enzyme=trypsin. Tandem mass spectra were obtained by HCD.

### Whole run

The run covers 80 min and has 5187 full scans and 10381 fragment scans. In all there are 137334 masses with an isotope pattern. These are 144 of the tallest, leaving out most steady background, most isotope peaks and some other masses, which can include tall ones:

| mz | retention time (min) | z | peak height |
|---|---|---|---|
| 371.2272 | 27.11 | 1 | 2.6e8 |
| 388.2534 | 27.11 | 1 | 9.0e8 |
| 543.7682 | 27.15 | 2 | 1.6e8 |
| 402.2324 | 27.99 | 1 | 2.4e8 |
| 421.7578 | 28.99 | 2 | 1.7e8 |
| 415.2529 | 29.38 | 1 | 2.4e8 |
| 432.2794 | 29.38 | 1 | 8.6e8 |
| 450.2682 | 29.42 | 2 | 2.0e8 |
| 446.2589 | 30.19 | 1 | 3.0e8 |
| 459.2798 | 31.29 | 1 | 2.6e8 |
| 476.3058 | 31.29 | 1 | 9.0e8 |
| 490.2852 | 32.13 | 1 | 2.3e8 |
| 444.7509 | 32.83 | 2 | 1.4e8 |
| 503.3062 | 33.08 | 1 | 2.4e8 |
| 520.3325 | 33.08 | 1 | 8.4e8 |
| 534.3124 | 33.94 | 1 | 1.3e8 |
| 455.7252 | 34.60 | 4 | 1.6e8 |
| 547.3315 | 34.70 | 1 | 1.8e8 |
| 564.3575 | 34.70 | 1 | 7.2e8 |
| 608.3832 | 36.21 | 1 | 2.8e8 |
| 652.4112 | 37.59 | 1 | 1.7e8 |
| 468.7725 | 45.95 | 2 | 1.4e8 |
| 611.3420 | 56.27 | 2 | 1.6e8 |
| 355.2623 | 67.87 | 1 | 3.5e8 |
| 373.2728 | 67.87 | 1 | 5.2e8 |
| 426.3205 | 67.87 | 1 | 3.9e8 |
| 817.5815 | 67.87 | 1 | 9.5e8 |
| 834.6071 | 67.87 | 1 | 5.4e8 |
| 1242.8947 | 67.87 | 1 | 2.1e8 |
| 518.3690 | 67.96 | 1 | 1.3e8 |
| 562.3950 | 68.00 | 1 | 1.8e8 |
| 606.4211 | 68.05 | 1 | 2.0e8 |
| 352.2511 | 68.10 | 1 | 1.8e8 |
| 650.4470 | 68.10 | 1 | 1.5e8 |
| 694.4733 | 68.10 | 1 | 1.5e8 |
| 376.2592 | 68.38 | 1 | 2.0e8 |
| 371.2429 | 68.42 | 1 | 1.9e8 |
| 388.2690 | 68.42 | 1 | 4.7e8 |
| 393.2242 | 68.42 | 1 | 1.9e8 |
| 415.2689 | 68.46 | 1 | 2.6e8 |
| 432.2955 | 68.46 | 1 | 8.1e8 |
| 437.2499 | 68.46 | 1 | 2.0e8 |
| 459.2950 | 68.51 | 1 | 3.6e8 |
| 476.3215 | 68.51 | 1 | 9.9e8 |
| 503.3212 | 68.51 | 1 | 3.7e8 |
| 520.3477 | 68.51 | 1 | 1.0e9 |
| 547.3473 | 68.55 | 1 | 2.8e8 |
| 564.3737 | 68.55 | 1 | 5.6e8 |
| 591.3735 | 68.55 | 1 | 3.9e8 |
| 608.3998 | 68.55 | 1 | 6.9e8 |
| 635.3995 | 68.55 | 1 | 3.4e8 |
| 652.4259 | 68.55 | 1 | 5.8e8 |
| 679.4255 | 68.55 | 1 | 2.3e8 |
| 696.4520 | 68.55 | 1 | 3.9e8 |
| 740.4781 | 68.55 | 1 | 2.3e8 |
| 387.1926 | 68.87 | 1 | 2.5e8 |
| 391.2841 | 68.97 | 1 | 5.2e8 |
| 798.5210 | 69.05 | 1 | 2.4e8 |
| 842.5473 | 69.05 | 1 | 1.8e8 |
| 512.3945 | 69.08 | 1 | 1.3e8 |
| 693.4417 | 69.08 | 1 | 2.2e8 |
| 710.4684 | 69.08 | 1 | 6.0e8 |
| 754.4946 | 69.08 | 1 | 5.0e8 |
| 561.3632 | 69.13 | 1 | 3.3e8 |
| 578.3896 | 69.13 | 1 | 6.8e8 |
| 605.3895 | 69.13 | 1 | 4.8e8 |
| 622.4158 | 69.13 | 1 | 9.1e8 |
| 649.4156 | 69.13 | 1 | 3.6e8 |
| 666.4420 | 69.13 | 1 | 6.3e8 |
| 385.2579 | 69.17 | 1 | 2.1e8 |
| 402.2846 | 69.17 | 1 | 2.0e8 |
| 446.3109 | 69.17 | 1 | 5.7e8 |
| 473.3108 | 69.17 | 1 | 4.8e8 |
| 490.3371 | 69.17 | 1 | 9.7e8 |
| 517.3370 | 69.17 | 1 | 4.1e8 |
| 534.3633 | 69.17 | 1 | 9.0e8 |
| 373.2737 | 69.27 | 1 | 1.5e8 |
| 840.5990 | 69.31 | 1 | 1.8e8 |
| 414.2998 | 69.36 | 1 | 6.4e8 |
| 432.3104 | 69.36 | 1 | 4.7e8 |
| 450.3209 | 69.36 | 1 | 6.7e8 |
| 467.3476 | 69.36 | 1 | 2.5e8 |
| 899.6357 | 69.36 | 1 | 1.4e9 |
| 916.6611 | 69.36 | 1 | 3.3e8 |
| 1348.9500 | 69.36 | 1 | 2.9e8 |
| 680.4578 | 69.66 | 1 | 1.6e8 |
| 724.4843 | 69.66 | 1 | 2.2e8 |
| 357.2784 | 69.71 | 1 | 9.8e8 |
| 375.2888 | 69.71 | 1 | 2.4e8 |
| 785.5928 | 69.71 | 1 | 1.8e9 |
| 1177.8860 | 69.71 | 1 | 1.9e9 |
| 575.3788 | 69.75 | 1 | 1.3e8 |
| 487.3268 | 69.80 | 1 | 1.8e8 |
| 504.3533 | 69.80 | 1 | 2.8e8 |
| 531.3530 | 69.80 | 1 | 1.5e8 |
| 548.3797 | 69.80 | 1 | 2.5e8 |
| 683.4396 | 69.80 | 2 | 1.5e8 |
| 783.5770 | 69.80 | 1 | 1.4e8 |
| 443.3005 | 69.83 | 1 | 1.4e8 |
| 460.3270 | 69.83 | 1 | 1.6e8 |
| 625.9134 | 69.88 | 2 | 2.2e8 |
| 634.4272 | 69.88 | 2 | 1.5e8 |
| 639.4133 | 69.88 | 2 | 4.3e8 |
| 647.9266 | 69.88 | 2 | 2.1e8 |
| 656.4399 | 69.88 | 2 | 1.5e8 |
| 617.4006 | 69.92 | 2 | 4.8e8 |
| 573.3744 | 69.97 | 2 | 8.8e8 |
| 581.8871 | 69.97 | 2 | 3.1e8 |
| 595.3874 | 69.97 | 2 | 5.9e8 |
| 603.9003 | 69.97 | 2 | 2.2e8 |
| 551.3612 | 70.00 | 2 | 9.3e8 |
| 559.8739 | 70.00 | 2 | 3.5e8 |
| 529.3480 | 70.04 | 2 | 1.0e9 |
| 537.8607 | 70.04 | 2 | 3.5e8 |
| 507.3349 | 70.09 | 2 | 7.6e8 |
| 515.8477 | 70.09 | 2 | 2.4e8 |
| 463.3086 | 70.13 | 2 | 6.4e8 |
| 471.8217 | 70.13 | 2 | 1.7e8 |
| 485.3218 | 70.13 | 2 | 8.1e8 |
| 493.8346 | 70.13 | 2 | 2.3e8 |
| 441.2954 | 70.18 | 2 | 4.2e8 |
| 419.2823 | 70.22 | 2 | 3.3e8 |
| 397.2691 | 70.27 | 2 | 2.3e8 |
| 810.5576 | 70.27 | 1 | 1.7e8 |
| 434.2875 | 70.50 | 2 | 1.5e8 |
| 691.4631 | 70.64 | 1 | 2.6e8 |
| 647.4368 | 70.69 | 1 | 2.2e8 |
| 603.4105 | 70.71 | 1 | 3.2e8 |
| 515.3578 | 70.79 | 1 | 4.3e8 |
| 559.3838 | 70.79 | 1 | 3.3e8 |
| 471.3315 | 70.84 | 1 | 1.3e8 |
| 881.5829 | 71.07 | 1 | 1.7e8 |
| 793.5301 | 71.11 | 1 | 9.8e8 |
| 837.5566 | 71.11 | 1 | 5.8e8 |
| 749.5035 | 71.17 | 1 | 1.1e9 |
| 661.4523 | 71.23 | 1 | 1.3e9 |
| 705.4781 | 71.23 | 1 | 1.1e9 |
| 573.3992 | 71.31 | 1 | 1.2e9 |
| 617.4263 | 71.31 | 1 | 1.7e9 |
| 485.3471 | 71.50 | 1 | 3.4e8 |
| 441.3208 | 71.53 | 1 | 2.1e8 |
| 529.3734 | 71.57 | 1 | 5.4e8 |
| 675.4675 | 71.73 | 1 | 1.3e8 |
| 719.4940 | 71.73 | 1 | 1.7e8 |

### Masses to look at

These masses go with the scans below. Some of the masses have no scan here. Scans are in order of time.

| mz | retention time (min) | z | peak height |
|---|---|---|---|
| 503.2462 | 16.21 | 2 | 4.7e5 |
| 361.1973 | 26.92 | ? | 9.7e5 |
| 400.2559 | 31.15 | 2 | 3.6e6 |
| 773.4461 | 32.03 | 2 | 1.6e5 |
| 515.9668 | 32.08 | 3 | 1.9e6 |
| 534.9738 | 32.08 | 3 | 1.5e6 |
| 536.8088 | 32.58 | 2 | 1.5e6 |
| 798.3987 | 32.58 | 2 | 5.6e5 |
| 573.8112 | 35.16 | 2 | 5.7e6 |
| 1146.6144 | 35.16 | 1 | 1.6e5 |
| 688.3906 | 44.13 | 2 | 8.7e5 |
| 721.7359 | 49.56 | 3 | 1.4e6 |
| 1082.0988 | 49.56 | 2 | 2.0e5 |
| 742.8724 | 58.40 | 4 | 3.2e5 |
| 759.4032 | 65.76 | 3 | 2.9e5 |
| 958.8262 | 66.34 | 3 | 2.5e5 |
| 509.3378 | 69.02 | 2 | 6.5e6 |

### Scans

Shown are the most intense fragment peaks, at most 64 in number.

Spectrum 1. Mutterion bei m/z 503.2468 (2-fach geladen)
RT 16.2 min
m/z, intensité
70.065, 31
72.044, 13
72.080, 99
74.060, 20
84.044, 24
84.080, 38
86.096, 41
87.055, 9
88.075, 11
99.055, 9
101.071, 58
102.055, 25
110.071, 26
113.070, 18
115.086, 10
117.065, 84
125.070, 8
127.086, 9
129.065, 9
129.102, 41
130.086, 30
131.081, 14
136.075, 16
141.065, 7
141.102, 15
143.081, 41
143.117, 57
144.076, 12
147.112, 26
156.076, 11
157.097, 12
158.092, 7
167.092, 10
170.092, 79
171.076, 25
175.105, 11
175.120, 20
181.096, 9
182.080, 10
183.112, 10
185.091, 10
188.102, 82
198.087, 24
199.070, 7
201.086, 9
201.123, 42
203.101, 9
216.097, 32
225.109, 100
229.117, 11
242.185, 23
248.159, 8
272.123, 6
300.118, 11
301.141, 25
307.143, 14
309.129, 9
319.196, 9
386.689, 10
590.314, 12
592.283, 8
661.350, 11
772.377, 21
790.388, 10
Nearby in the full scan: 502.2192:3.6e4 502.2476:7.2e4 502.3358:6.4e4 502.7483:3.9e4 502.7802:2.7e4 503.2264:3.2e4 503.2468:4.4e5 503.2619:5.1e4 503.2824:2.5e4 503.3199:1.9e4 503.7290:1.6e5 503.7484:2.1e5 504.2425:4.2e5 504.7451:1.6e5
Possible identities:
  [+57.0215]-SAEAAAEATK [65%]
  something unlisted [35%]
Assignments: {"74.060": "imm T", "84.044": "imm E-H2O", "84.080": "imm K-NH3", "102.055": "imm E", "117.065": "a(1)", "129.102": "y(1)-H2O", "130.086": "y(1)-NH3", "147.112": "y(1)", "188.102": "a(2)", "198.087": "b(2)-H2O", "216.097": "b(2)", "248.159": "y(2)", "272.123": "int(AEA)", "319.196": "y(3)", "386.689": "y(8)-H2O++", "590.314": "y(6)", "661.350": "y(7)", "772.377": "y(8)-H2O", "790.388": "y(8)"}

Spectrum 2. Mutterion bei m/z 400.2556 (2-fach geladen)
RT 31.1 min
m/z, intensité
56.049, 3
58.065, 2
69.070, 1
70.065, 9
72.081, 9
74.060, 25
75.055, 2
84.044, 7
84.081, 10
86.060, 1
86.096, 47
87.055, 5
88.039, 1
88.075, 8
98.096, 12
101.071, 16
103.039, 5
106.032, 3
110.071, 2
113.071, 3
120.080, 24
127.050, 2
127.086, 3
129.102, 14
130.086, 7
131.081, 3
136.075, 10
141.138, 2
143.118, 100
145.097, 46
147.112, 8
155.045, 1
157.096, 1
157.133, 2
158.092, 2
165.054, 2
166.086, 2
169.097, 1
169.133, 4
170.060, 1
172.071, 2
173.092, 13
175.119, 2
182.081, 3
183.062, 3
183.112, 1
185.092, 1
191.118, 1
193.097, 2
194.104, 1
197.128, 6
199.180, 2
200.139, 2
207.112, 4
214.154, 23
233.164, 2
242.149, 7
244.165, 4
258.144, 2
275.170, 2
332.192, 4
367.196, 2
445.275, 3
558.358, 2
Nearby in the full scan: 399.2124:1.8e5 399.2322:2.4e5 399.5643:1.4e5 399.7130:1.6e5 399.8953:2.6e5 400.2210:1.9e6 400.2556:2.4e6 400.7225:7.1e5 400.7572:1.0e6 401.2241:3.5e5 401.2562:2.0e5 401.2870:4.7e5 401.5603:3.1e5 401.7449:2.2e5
Possible identities: no confident match

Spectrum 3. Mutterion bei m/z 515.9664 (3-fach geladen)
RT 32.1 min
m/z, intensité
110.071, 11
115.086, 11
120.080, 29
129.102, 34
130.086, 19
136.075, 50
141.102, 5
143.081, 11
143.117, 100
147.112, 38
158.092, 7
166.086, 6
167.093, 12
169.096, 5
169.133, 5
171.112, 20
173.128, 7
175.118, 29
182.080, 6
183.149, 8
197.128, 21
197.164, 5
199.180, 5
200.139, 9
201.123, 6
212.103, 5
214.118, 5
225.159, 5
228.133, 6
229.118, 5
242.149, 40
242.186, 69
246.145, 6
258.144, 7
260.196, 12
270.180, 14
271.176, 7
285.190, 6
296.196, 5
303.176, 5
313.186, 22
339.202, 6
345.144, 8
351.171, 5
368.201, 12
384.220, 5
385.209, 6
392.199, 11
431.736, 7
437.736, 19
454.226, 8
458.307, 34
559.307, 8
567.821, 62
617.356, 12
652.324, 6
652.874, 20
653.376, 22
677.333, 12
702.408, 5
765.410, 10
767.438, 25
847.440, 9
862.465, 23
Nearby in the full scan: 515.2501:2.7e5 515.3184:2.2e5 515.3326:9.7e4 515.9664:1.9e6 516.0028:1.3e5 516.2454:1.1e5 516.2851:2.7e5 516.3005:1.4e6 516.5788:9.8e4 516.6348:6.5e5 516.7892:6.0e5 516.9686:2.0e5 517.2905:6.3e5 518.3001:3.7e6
Possible identities:
  AAVAVPNRPPDAVLR [99%]
Assignments: {"115.086": "a(2)", "143.081": "b(2)", "158.092": "y(1)-NH3", "175.118": "y(1)", "242.149": "b(3)", "270.180": "int(VAV)", "271.176": "y(2)-NH3", "285.190": "a(4)", "313.186": "b(4)", "368.201": "int(PNR)", "384.220": "y(7)++", "458.307": "y(4)", "559.307": "y(10)-NH3++", "567.821": "y(10)++", "617.356": "y(11)++", "652.874": "y(12)++", "653.376": "y(12)++ 13C", "677.333": "int(PNRPPD)", "702.408": "y(13)++", "767.438": "y(7)"}

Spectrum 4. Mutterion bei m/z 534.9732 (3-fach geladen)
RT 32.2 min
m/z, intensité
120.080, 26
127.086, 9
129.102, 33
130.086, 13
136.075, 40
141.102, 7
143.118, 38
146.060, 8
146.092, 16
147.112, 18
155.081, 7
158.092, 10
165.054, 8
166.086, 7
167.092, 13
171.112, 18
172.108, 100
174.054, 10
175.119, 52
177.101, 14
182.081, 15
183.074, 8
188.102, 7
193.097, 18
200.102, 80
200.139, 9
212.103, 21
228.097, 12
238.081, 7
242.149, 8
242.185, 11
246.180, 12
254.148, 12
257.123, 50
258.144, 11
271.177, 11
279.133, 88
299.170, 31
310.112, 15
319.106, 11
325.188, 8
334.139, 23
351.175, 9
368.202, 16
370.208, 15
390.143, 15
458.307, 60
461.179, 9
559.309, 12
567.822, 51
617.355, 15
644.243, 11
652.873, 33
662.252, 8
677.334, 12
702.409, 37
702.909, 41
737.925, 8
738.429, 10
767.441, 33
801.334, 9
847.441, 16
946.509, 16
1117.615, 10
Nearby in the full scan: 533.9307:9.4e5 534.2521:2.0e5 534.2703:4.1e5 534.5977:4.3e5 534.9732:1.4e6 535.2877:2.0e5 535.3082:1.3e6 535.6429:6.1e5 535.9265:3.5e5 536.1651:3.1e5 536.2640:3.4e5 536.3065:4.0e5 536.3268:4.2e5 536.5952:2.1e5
Relative to scan 3, this peptide measures about 57.02 Da heavier. The peaks in common include that scan's y(1), y(4), y(7), y(10)++, y(11)++, y(12)++ and y(13)++. Moved by the same mass: that scan's b(2) to 200.102, b(3) to 299.170, b(4) to 370.208.
Possible identities:
  [+57.0215]-AAVAVPNRPPDAVLR [80%]
  something unlisted [20%]
Assignments: {"143.118": "int(AV-CO)", "158.092": "y(1)-NH3", "171.112": "int(AV)", "172.108": "a(2)", "175.119": "y(1)", "200.102": "b(2)", "212.103": "int(PN)", "242.149": "int(AVA)", "271.177": "a(3)", "299.170": "b(3)", "368.202": "int(PNR)", "370.208": "b(4)", "458.307": "y(4)", "559.309": "y(10)-NH3++", "567.822": "y(10)++", "617.355": "y(11)++", "652.873": "y(12)++", "677.334": "int(PNRPPD)", "702.409": "y(13)++", "702.909": "y(13)++ 13C", "737.925": "y(14)++", "738.429": "y(14)++ 13C", "767.441": "y(7)", "1117.615": "y(10)-NH3"}

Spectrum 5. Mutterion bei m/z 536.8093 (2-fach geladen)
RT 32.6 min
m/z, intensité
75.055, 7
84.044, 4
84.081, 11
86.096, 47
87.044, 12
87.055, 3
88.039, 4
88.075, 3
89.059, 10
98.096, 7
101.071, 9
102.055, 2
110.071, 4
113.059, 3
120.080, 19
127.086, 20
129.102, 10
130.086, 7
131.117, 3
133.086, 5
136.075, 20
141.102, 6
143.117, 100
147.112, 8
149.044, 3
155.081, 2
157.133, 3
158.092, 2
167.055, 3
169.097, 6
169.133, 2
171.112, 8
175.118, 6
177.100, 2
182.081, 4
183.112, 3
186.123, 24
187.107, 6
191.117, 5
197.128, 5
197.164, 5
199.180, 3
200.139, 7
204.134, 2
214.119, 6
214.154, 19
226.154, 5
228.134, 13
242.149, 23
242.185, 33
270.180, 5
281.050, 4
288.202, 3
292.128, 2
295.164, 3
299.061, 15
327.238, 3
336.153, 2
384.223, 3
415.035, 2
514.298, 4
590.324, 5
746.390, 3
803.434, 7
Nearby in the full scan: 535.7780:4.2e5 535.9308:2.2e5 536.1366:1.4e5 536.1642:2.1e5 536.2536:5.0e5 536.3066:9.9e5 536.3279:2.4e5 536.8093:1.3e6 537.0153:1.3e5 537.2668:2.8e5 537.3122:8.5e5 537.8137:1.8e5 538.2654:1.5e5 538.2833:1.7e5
Possible identities:
  [+57.0215]-IVNVSSALGR [35%]
  something unlisted [65%]
Assignments: {"86.096": "imm L/I", "87.055": "imm N", "143.117": "a(1)", "158.092": "y(1)-NH3", "171.112": "b(1)", "175.118": "y(1)", "242.149": "int(ALG)", "242.185": "a(2)", "270.180": "b(2)", "384.223": "b(3)", "590.324": "y(6)", "803.434": "y(8)"}

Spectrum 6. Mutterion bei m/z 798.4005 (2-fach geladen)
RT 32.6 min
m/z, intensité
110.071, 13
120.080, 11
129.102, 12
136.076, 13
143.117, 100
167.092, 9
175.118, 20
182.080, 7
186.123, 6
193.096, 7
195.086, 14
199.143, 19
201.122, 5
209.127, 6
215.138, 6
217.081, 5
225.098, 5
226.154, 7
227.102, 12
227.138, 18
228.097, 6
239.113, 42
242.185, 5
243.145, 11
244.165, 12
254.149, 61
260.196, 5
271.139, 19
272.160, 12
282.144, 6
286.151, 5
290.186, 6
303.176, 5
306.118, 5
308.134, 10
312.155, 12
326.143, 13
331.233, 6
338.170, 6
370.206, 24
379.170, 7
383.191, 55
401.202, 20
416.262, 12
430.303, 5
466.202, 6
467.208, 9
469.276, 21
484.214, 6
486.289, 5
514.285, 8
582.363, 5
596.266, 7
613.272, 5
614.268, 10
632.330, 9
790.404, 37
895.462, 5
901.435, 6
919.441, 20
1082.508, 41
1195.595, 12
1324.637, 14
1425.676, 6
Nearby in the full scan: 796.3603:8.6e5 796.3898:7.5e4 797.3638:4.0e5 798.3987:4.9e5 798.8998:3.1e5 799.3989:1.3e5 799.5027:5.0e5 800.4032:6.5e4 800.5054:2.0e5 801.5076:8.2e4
Possible identities:
  [+57.0215]-ITEIYEGTSEIQR [85%]
  something unlisted [15%]
Assignments: {"136.076": "imm Y", "143.117": "a(1)", "175.118": "y(1)", "217.081": "int(SE)", "244.165": "a(2)", "254.149": "b(2)-H2O", "272.160": "b(2)", "286.151": "y(2)-NH3", "303.176": "y(2)", "383.191": "b(3)-H2O", "401.202": "b(3)", "416.262": "y(3)", "486.289": "a(4)", "514.285": "b(4)", "632.330": "y(5)", "790.404": "y(7)", "901.435": "y(8)-H2O", "919.441": "y(8)", "1082.508": "y(9)", "1195.595": "y(10)", "1324.637": "y(11)", "1425.676": "y(12)"}

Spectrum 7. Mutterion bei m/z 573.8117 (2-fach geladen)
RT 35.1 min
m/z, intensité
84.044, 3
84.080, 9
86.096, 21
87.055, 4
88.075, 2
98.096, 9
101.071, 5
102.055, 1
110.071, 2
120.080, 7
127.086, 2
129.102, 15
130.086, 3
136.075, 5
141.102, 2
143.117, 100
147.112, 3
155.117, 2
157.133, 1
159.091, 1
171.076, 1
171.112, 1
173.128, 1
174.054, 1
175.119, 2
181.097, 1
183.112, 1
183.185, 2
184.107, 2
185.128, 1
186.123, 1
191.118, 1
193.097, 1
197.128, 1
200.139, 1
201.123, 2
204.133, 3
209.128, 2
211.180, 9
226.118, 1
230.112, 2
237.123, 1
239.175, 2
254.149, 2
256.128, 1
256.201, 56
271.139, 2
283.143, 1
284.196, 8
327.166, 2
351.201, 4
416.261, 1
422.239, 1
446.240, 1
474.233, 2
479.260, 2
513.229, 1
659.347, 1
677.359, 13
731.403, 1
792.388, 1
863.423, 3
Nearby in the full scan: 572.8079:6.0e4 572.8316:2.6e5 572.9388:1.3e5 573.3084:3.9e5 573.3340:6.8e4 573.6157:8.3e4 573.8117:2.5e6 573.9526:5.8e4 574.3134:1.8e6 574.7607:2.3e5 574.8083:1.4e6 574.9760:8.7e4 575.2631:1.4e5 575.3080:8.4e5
Possible identities:
  [+57.0215]-LLADPTGAFGK [90%]
Assignments: {"84.080": "imm K-NH3", "86.096": "imm L/I", "120.080": "imm F", "129.102": "y(1)-H2O", "130.086": "y(1)-NH3", "143.117": "a(1)", "147.112": "y(1)", "157.133": "int(LA-CO)", "171.112": "b(1)", "185.128": "int(LA)", "186.123": "y(2)-H2O", "204.133": "y(2)", "230.112": "int(TGA)", "256.128": "int(PTG)", "256.201": "a(2)", "284.196": "b(2)", "327.166": "int(PTGA)", "351.201": "y(3)", "422.239": "y(4)", "474.233": "int(PTGAF)", "479.260": "y(5)", "659.347": "y(7)-H2O", "677.359": "y(7)", "792.388": "y(8)", "863.423": "y(9)"}

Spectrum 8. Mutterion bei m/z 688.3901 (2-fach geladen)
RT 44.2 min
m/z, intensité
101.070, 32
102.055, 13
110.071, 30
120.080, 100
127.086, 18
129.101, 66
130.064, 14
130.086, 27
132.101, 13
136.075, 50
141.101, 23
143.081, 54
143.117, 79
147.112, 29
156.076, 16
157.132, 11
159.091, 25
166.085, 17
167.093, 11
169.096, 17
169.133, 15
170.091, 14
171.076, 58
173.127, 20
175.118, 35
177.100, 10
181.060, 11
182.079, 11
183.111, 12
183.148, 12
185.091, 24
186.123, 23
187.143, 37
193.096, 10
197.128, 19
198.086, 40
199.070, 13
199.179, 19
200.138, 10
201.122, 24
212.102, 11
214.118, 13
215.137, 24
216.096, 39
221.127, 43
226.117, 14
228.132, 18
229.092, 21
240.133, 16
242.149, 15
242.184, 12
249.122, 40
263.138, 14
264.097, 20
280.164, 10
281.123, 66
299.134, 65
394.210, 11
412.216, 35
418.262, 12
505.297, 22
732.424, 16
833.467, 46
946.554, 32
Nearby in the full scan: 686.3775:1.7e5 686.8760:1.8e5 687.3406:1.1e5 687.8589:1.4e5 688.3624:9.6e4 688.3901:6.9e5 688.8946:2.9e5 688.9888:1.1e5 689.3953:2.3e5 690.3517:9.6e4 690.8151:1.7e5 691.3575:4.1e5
Possible identities:
  [+57.0215]-GTTLITNLSSALK [70%]
  something unlisted [30%]
Assignments: {"129.101": "y(1)-H2O", "130.086": "y(1)-NH3", "147.112": "y(1)", "198.086": "b(2)-H2O", "216.096": "b(2)", "242.184": "y(2)-H2O", "299.134": "b(3)-H2O", "412.216": "b(4)-H2O", "418.262": "y(4)", "505.297": "y(5)", "732.424": "y(7)", "833.467": "y(8)", "946.554": "y(9)"}

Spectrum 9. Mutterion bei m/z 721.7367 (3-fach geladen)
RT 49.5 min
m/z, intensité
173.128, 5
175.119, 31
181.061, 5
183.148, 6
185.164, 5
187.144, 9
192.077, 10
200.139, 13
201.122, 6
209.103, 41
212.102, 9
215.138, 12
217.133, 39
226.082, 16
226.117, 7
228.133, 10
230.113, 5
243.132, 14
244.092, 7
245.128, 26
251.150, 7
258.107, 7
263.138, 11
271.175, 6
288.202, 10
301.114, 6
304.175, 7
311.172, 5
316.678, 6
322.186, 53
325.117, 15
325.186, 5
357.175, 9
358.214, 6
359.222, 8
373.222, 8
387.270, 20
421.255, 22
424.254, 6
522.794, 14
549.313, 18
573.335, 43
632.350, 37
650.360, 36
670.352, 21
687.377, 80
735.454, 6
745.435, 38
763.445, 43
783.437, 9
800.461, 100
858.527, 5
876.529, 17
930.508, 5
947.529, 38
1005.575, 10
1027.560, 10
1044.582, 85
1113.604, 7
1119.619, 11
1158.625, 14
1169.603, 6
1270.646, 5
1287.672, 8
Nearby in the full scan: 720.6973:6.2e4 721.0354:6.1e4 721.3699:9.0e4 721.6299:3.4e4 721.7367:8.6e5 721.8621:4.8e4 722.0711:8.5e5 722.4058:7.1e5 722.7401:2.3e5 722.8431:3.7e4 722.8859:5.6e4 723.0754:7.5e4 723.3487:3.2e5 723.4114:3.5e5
Possible identities:
  AHLVQTIIENPFLNGEVIR [99%]
Assignments: {"175.119": "y(1)", "187.144": "int(TI-CO)", "200.139": "int(VQ-CO)", "209.103": "b(2)", "212.102": "int(NP)", "215.138": "int(TI)", "217.133": "int(PF-CO)", "226.082": "int(EN-H2O)", "228.133": "int(VQ)", "230.113": "int(QT)", "243.132": "int(IE)", "244.092": "int(EN)", "245.128": "int(PF)", "251.150": "int(HL)", "271.175": "y(2)-NH3", "288.202": "y(2)", "301.114": "int(NGE)", "304.175": "b(3)-H2O", "316.678": "b(6)-H2O++", "322.186": "b(3)", "357.175": "int(IEN)", "358.214": "int(PFL)", "373.222": "b(7)-H2O++", "387.270": "y(3)", "421.255": "b(4)", "522.794": "y(9)++", "549.313": "b(5)", "573.335": "y(5)", "632.350": "b(6)-H2O", "650.360": "b(6)", "670.352": "y(6)-NH3", "687.377": "y(6)", "735.454": "a(7)", "745.435": "b(7)-H2O", "763.445": "b(7)", "783.437": "y(7)-NH3", "800.461": "y(7)", "876.529": "b(8)", "930.508": "y(8)-NH3", "947.529": "y(8)", "1005.575": "b(9)", "1027.560": "y(9)-NH3", "1044.582": "y(9)", "1119.619": "b(10)", "1158.625": "y(10)", "1270.646": "y(11)-NH3", "1287.672": "y(11)"}

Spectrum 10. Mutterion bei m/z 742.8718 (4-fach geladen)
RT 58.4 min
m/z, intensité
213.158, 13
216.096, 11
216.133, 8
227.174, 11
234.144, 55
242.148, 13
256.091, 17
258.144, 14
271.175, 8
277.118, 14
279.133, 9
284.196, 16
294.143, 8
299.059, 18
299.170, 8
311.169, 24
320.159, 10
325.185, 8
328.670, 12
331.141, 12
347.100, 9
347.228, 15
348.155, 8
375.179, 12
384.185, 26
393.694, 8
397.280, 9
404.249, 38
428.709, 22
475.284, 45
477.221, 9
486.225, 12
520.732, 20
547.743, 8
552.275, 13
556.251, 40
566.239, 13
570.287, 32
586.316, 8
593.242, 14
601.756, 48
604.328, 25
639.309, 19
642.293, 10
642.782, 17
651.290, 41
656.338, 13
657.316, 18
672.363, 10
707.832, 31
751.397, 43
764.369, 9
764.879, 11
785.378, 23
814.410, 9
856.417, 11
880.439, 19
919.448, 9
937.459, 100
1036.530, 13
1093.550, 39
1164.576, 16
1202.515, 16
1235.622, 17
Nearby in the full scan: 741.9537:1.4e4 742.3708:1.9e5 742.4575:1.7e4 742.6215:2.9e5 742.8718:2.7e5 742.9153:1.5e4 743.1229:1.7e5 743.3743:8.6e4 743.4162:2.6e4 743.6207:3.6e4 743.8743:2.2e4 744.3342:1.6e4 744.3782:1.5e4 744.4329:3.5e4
Possible identities:
  IVQLLGQC[+57.0215]DAEIFQEEGQIMPTYQR with an M+2 precursor [35%]
  something unlisted [65%]
Assignments: {"213.158": "b(2)", "657.316": "y(22)++++", "1036.530": "y(8)", "1093.550": "y(9)"}

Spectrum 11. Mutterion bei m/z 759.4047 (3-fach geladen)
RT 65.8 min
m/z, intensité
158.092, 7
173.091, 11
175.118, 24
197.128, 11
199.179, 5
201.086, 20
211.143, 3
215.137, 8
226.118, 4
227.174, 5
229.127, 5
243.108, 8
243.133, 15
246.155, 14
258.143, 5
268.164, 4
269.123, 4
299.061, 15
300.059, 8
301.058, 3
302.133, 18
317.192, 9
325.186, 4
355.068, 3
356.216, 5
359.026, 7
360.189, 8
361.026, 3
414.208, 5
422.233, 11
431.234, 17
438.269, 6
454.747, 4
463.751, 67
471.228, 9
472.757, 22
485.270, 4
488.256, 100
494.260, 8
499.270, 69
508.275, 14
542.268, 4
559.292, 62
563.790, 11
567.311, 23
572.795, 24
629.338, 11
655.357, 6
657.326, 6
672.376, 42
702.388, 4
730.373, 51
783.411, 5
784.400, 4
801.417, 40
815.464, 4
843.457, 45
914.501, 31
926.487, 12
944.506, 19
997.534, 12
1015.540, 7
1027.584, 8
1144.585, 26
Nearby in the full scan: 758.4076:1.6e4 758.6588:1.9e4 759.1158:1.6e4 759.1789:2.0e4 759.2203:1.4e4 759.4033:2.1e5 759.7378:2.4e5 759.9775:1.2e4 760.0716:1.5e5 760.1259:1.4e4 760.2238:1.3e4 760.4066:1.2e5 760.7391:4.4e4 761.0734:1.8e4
Possible identities:
  NRAEQLASVQYTLPKTAGGDR with an M+1 precursor [55%]
  something unlisted [45%]
Assignments: {"158.092": "y(1)-NH3", "175.118": "y(1)", "258.143": "int(ASV)", "471.228": "b(4)", "499.270": "y(10)-H2O++", "508.275": "y(10)++", "783.411": "b(7)", "801.417": "y(8)", "914.501": "y(9)", "997.534": "y(10)-H2O", "1015.540": "y(10)"}

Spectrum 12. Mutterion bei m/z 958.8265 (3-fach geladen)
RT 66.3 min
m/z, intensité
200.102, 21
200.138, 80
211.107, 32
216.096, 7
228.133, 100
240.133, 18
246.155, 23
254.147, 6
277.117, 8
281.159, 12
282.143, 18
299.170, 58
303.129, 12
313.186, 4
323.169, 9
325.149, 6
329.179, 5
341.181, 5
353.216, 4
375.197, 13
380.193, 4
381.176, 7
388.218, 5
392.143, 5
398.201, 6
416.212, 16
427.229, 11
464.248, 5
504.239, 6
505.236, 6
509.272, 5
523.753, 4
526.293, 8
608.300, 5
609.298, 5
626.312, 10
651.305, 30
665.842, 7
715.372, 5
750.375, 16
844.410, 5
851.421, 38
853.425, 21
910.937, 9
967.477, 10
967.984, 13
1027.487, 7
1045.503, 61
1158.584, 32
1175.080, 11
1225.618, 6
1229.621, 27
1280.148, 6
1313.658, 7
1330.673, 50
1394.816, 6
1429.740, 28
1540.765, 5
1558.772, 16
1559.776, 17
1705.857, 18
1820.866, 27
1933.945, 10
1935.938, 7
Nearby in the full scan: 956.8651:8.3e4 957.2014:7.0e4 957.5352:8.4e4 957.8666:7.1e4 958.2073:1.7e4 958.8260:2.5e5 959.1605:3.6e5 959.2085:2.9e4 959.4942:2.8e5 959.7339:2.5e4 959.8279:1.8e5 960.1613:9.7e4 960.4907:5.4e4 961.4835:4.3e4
Possible identities:
  NLAQVSTNLLDFEVTALH[+57.0215]TVFEEAR [90%]
Assignments: {"200.102": "int(AQ)", "200.138": "a(2)", "211.107": "b(2)-NH3", "216.096": "int(TN)", "228.133": "b(2)", "246.155": "y(2)", "277.117": "int(FE)", "281.159": "b(3)-H2O", "282.143": "b(3)-NH3", "299.170": "b(3)", "303.129": "int(STN)", "313.186": "int(LAQ)", "329.179": "int(TNL)", "375.197": "y(3)", "392.143": "int(DFE)", "416.212": "int(QVST)", "427.229": "b(4)", "504.239": "y(4)", "509.272": "b(5)-NH3", "526.293": "b(5)", "651.305": "y(5)", "665.842": "y(11)++", "715.372": "y(12)++", "750.375": "y(6)", "844.410": "y(14)-H2O++", "851.421": "y(7)", "853.425": "y(14)++", "910.937": "y(15)++", "967.477": "y(16)++", "967.984": "y(16)++ 13C", "1027.487": "y(8)-H2O", "1045.503": "y(8)", "1158.584": "y(9)", "1175.080": "y(20)++", "1229.621": "y(10)", "1280.148": "y(22)-NH3++", "1313.658": "y(11)-NH3", "1330.673": "y(11)", "1429.740": "y(12)", "1540.765": "y(13)-H2O", "1558.772": "y(13)", "1559.776": "y(13) 13C", "1705.857": "y(14)", "1820.866": "y(15)", "1933.945": "y(16)"}

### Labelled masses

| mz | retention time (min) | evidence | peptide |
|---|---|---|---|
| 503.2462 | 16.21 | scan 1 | [+57.0215]-SAEAAAEATK (uncertain) |
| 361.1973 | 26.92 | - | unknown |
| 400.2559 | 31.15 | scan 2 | unknown |
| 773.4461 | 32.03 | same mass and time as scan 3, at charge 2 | AAVAVPNRPPDAVLR |
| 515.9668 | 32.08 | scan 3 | AAVAVPNRPPDAVLR |
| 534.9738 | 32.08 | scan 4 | [+57.0215]-AAVAVPNRPPDAVLR (uncertain) |
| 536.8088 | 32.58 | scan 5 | [+57.0215]-IVNVSSALGR (only a guess) |
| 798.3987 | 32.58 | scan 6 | [+57.0215]-ITEIYEGTSEIQR |
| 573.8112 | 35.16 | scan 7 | [+57.0215]-LLADPTGAFGK |
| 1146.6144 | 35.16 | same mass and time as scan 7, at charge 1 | [+57.0215]-LLADPTGAFGK |
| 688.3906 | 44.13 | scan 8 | [+57.0215]-GTTLITNLSSALK (uncertain) |
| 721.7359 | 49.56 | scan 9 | AHLVQTIIENPFLNGEVIR |
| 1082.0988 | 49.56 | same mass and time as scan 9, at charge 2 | AHLVQTIIENPFLNGEVIR |
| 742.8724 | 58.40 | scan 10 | IVQLLGQC[+57.0215]DAEIFQEEGQIMPTYQR with an M+2 precursor (only a guess) |
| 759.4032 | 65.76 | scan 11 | NRAEQLASVQYTLPKTAGGDR with an M+1 precursor (uncertain) |
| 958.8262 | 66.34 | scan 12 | NLAQVSTNLLDFEVTALH[+57.0215]TVFEEAR |
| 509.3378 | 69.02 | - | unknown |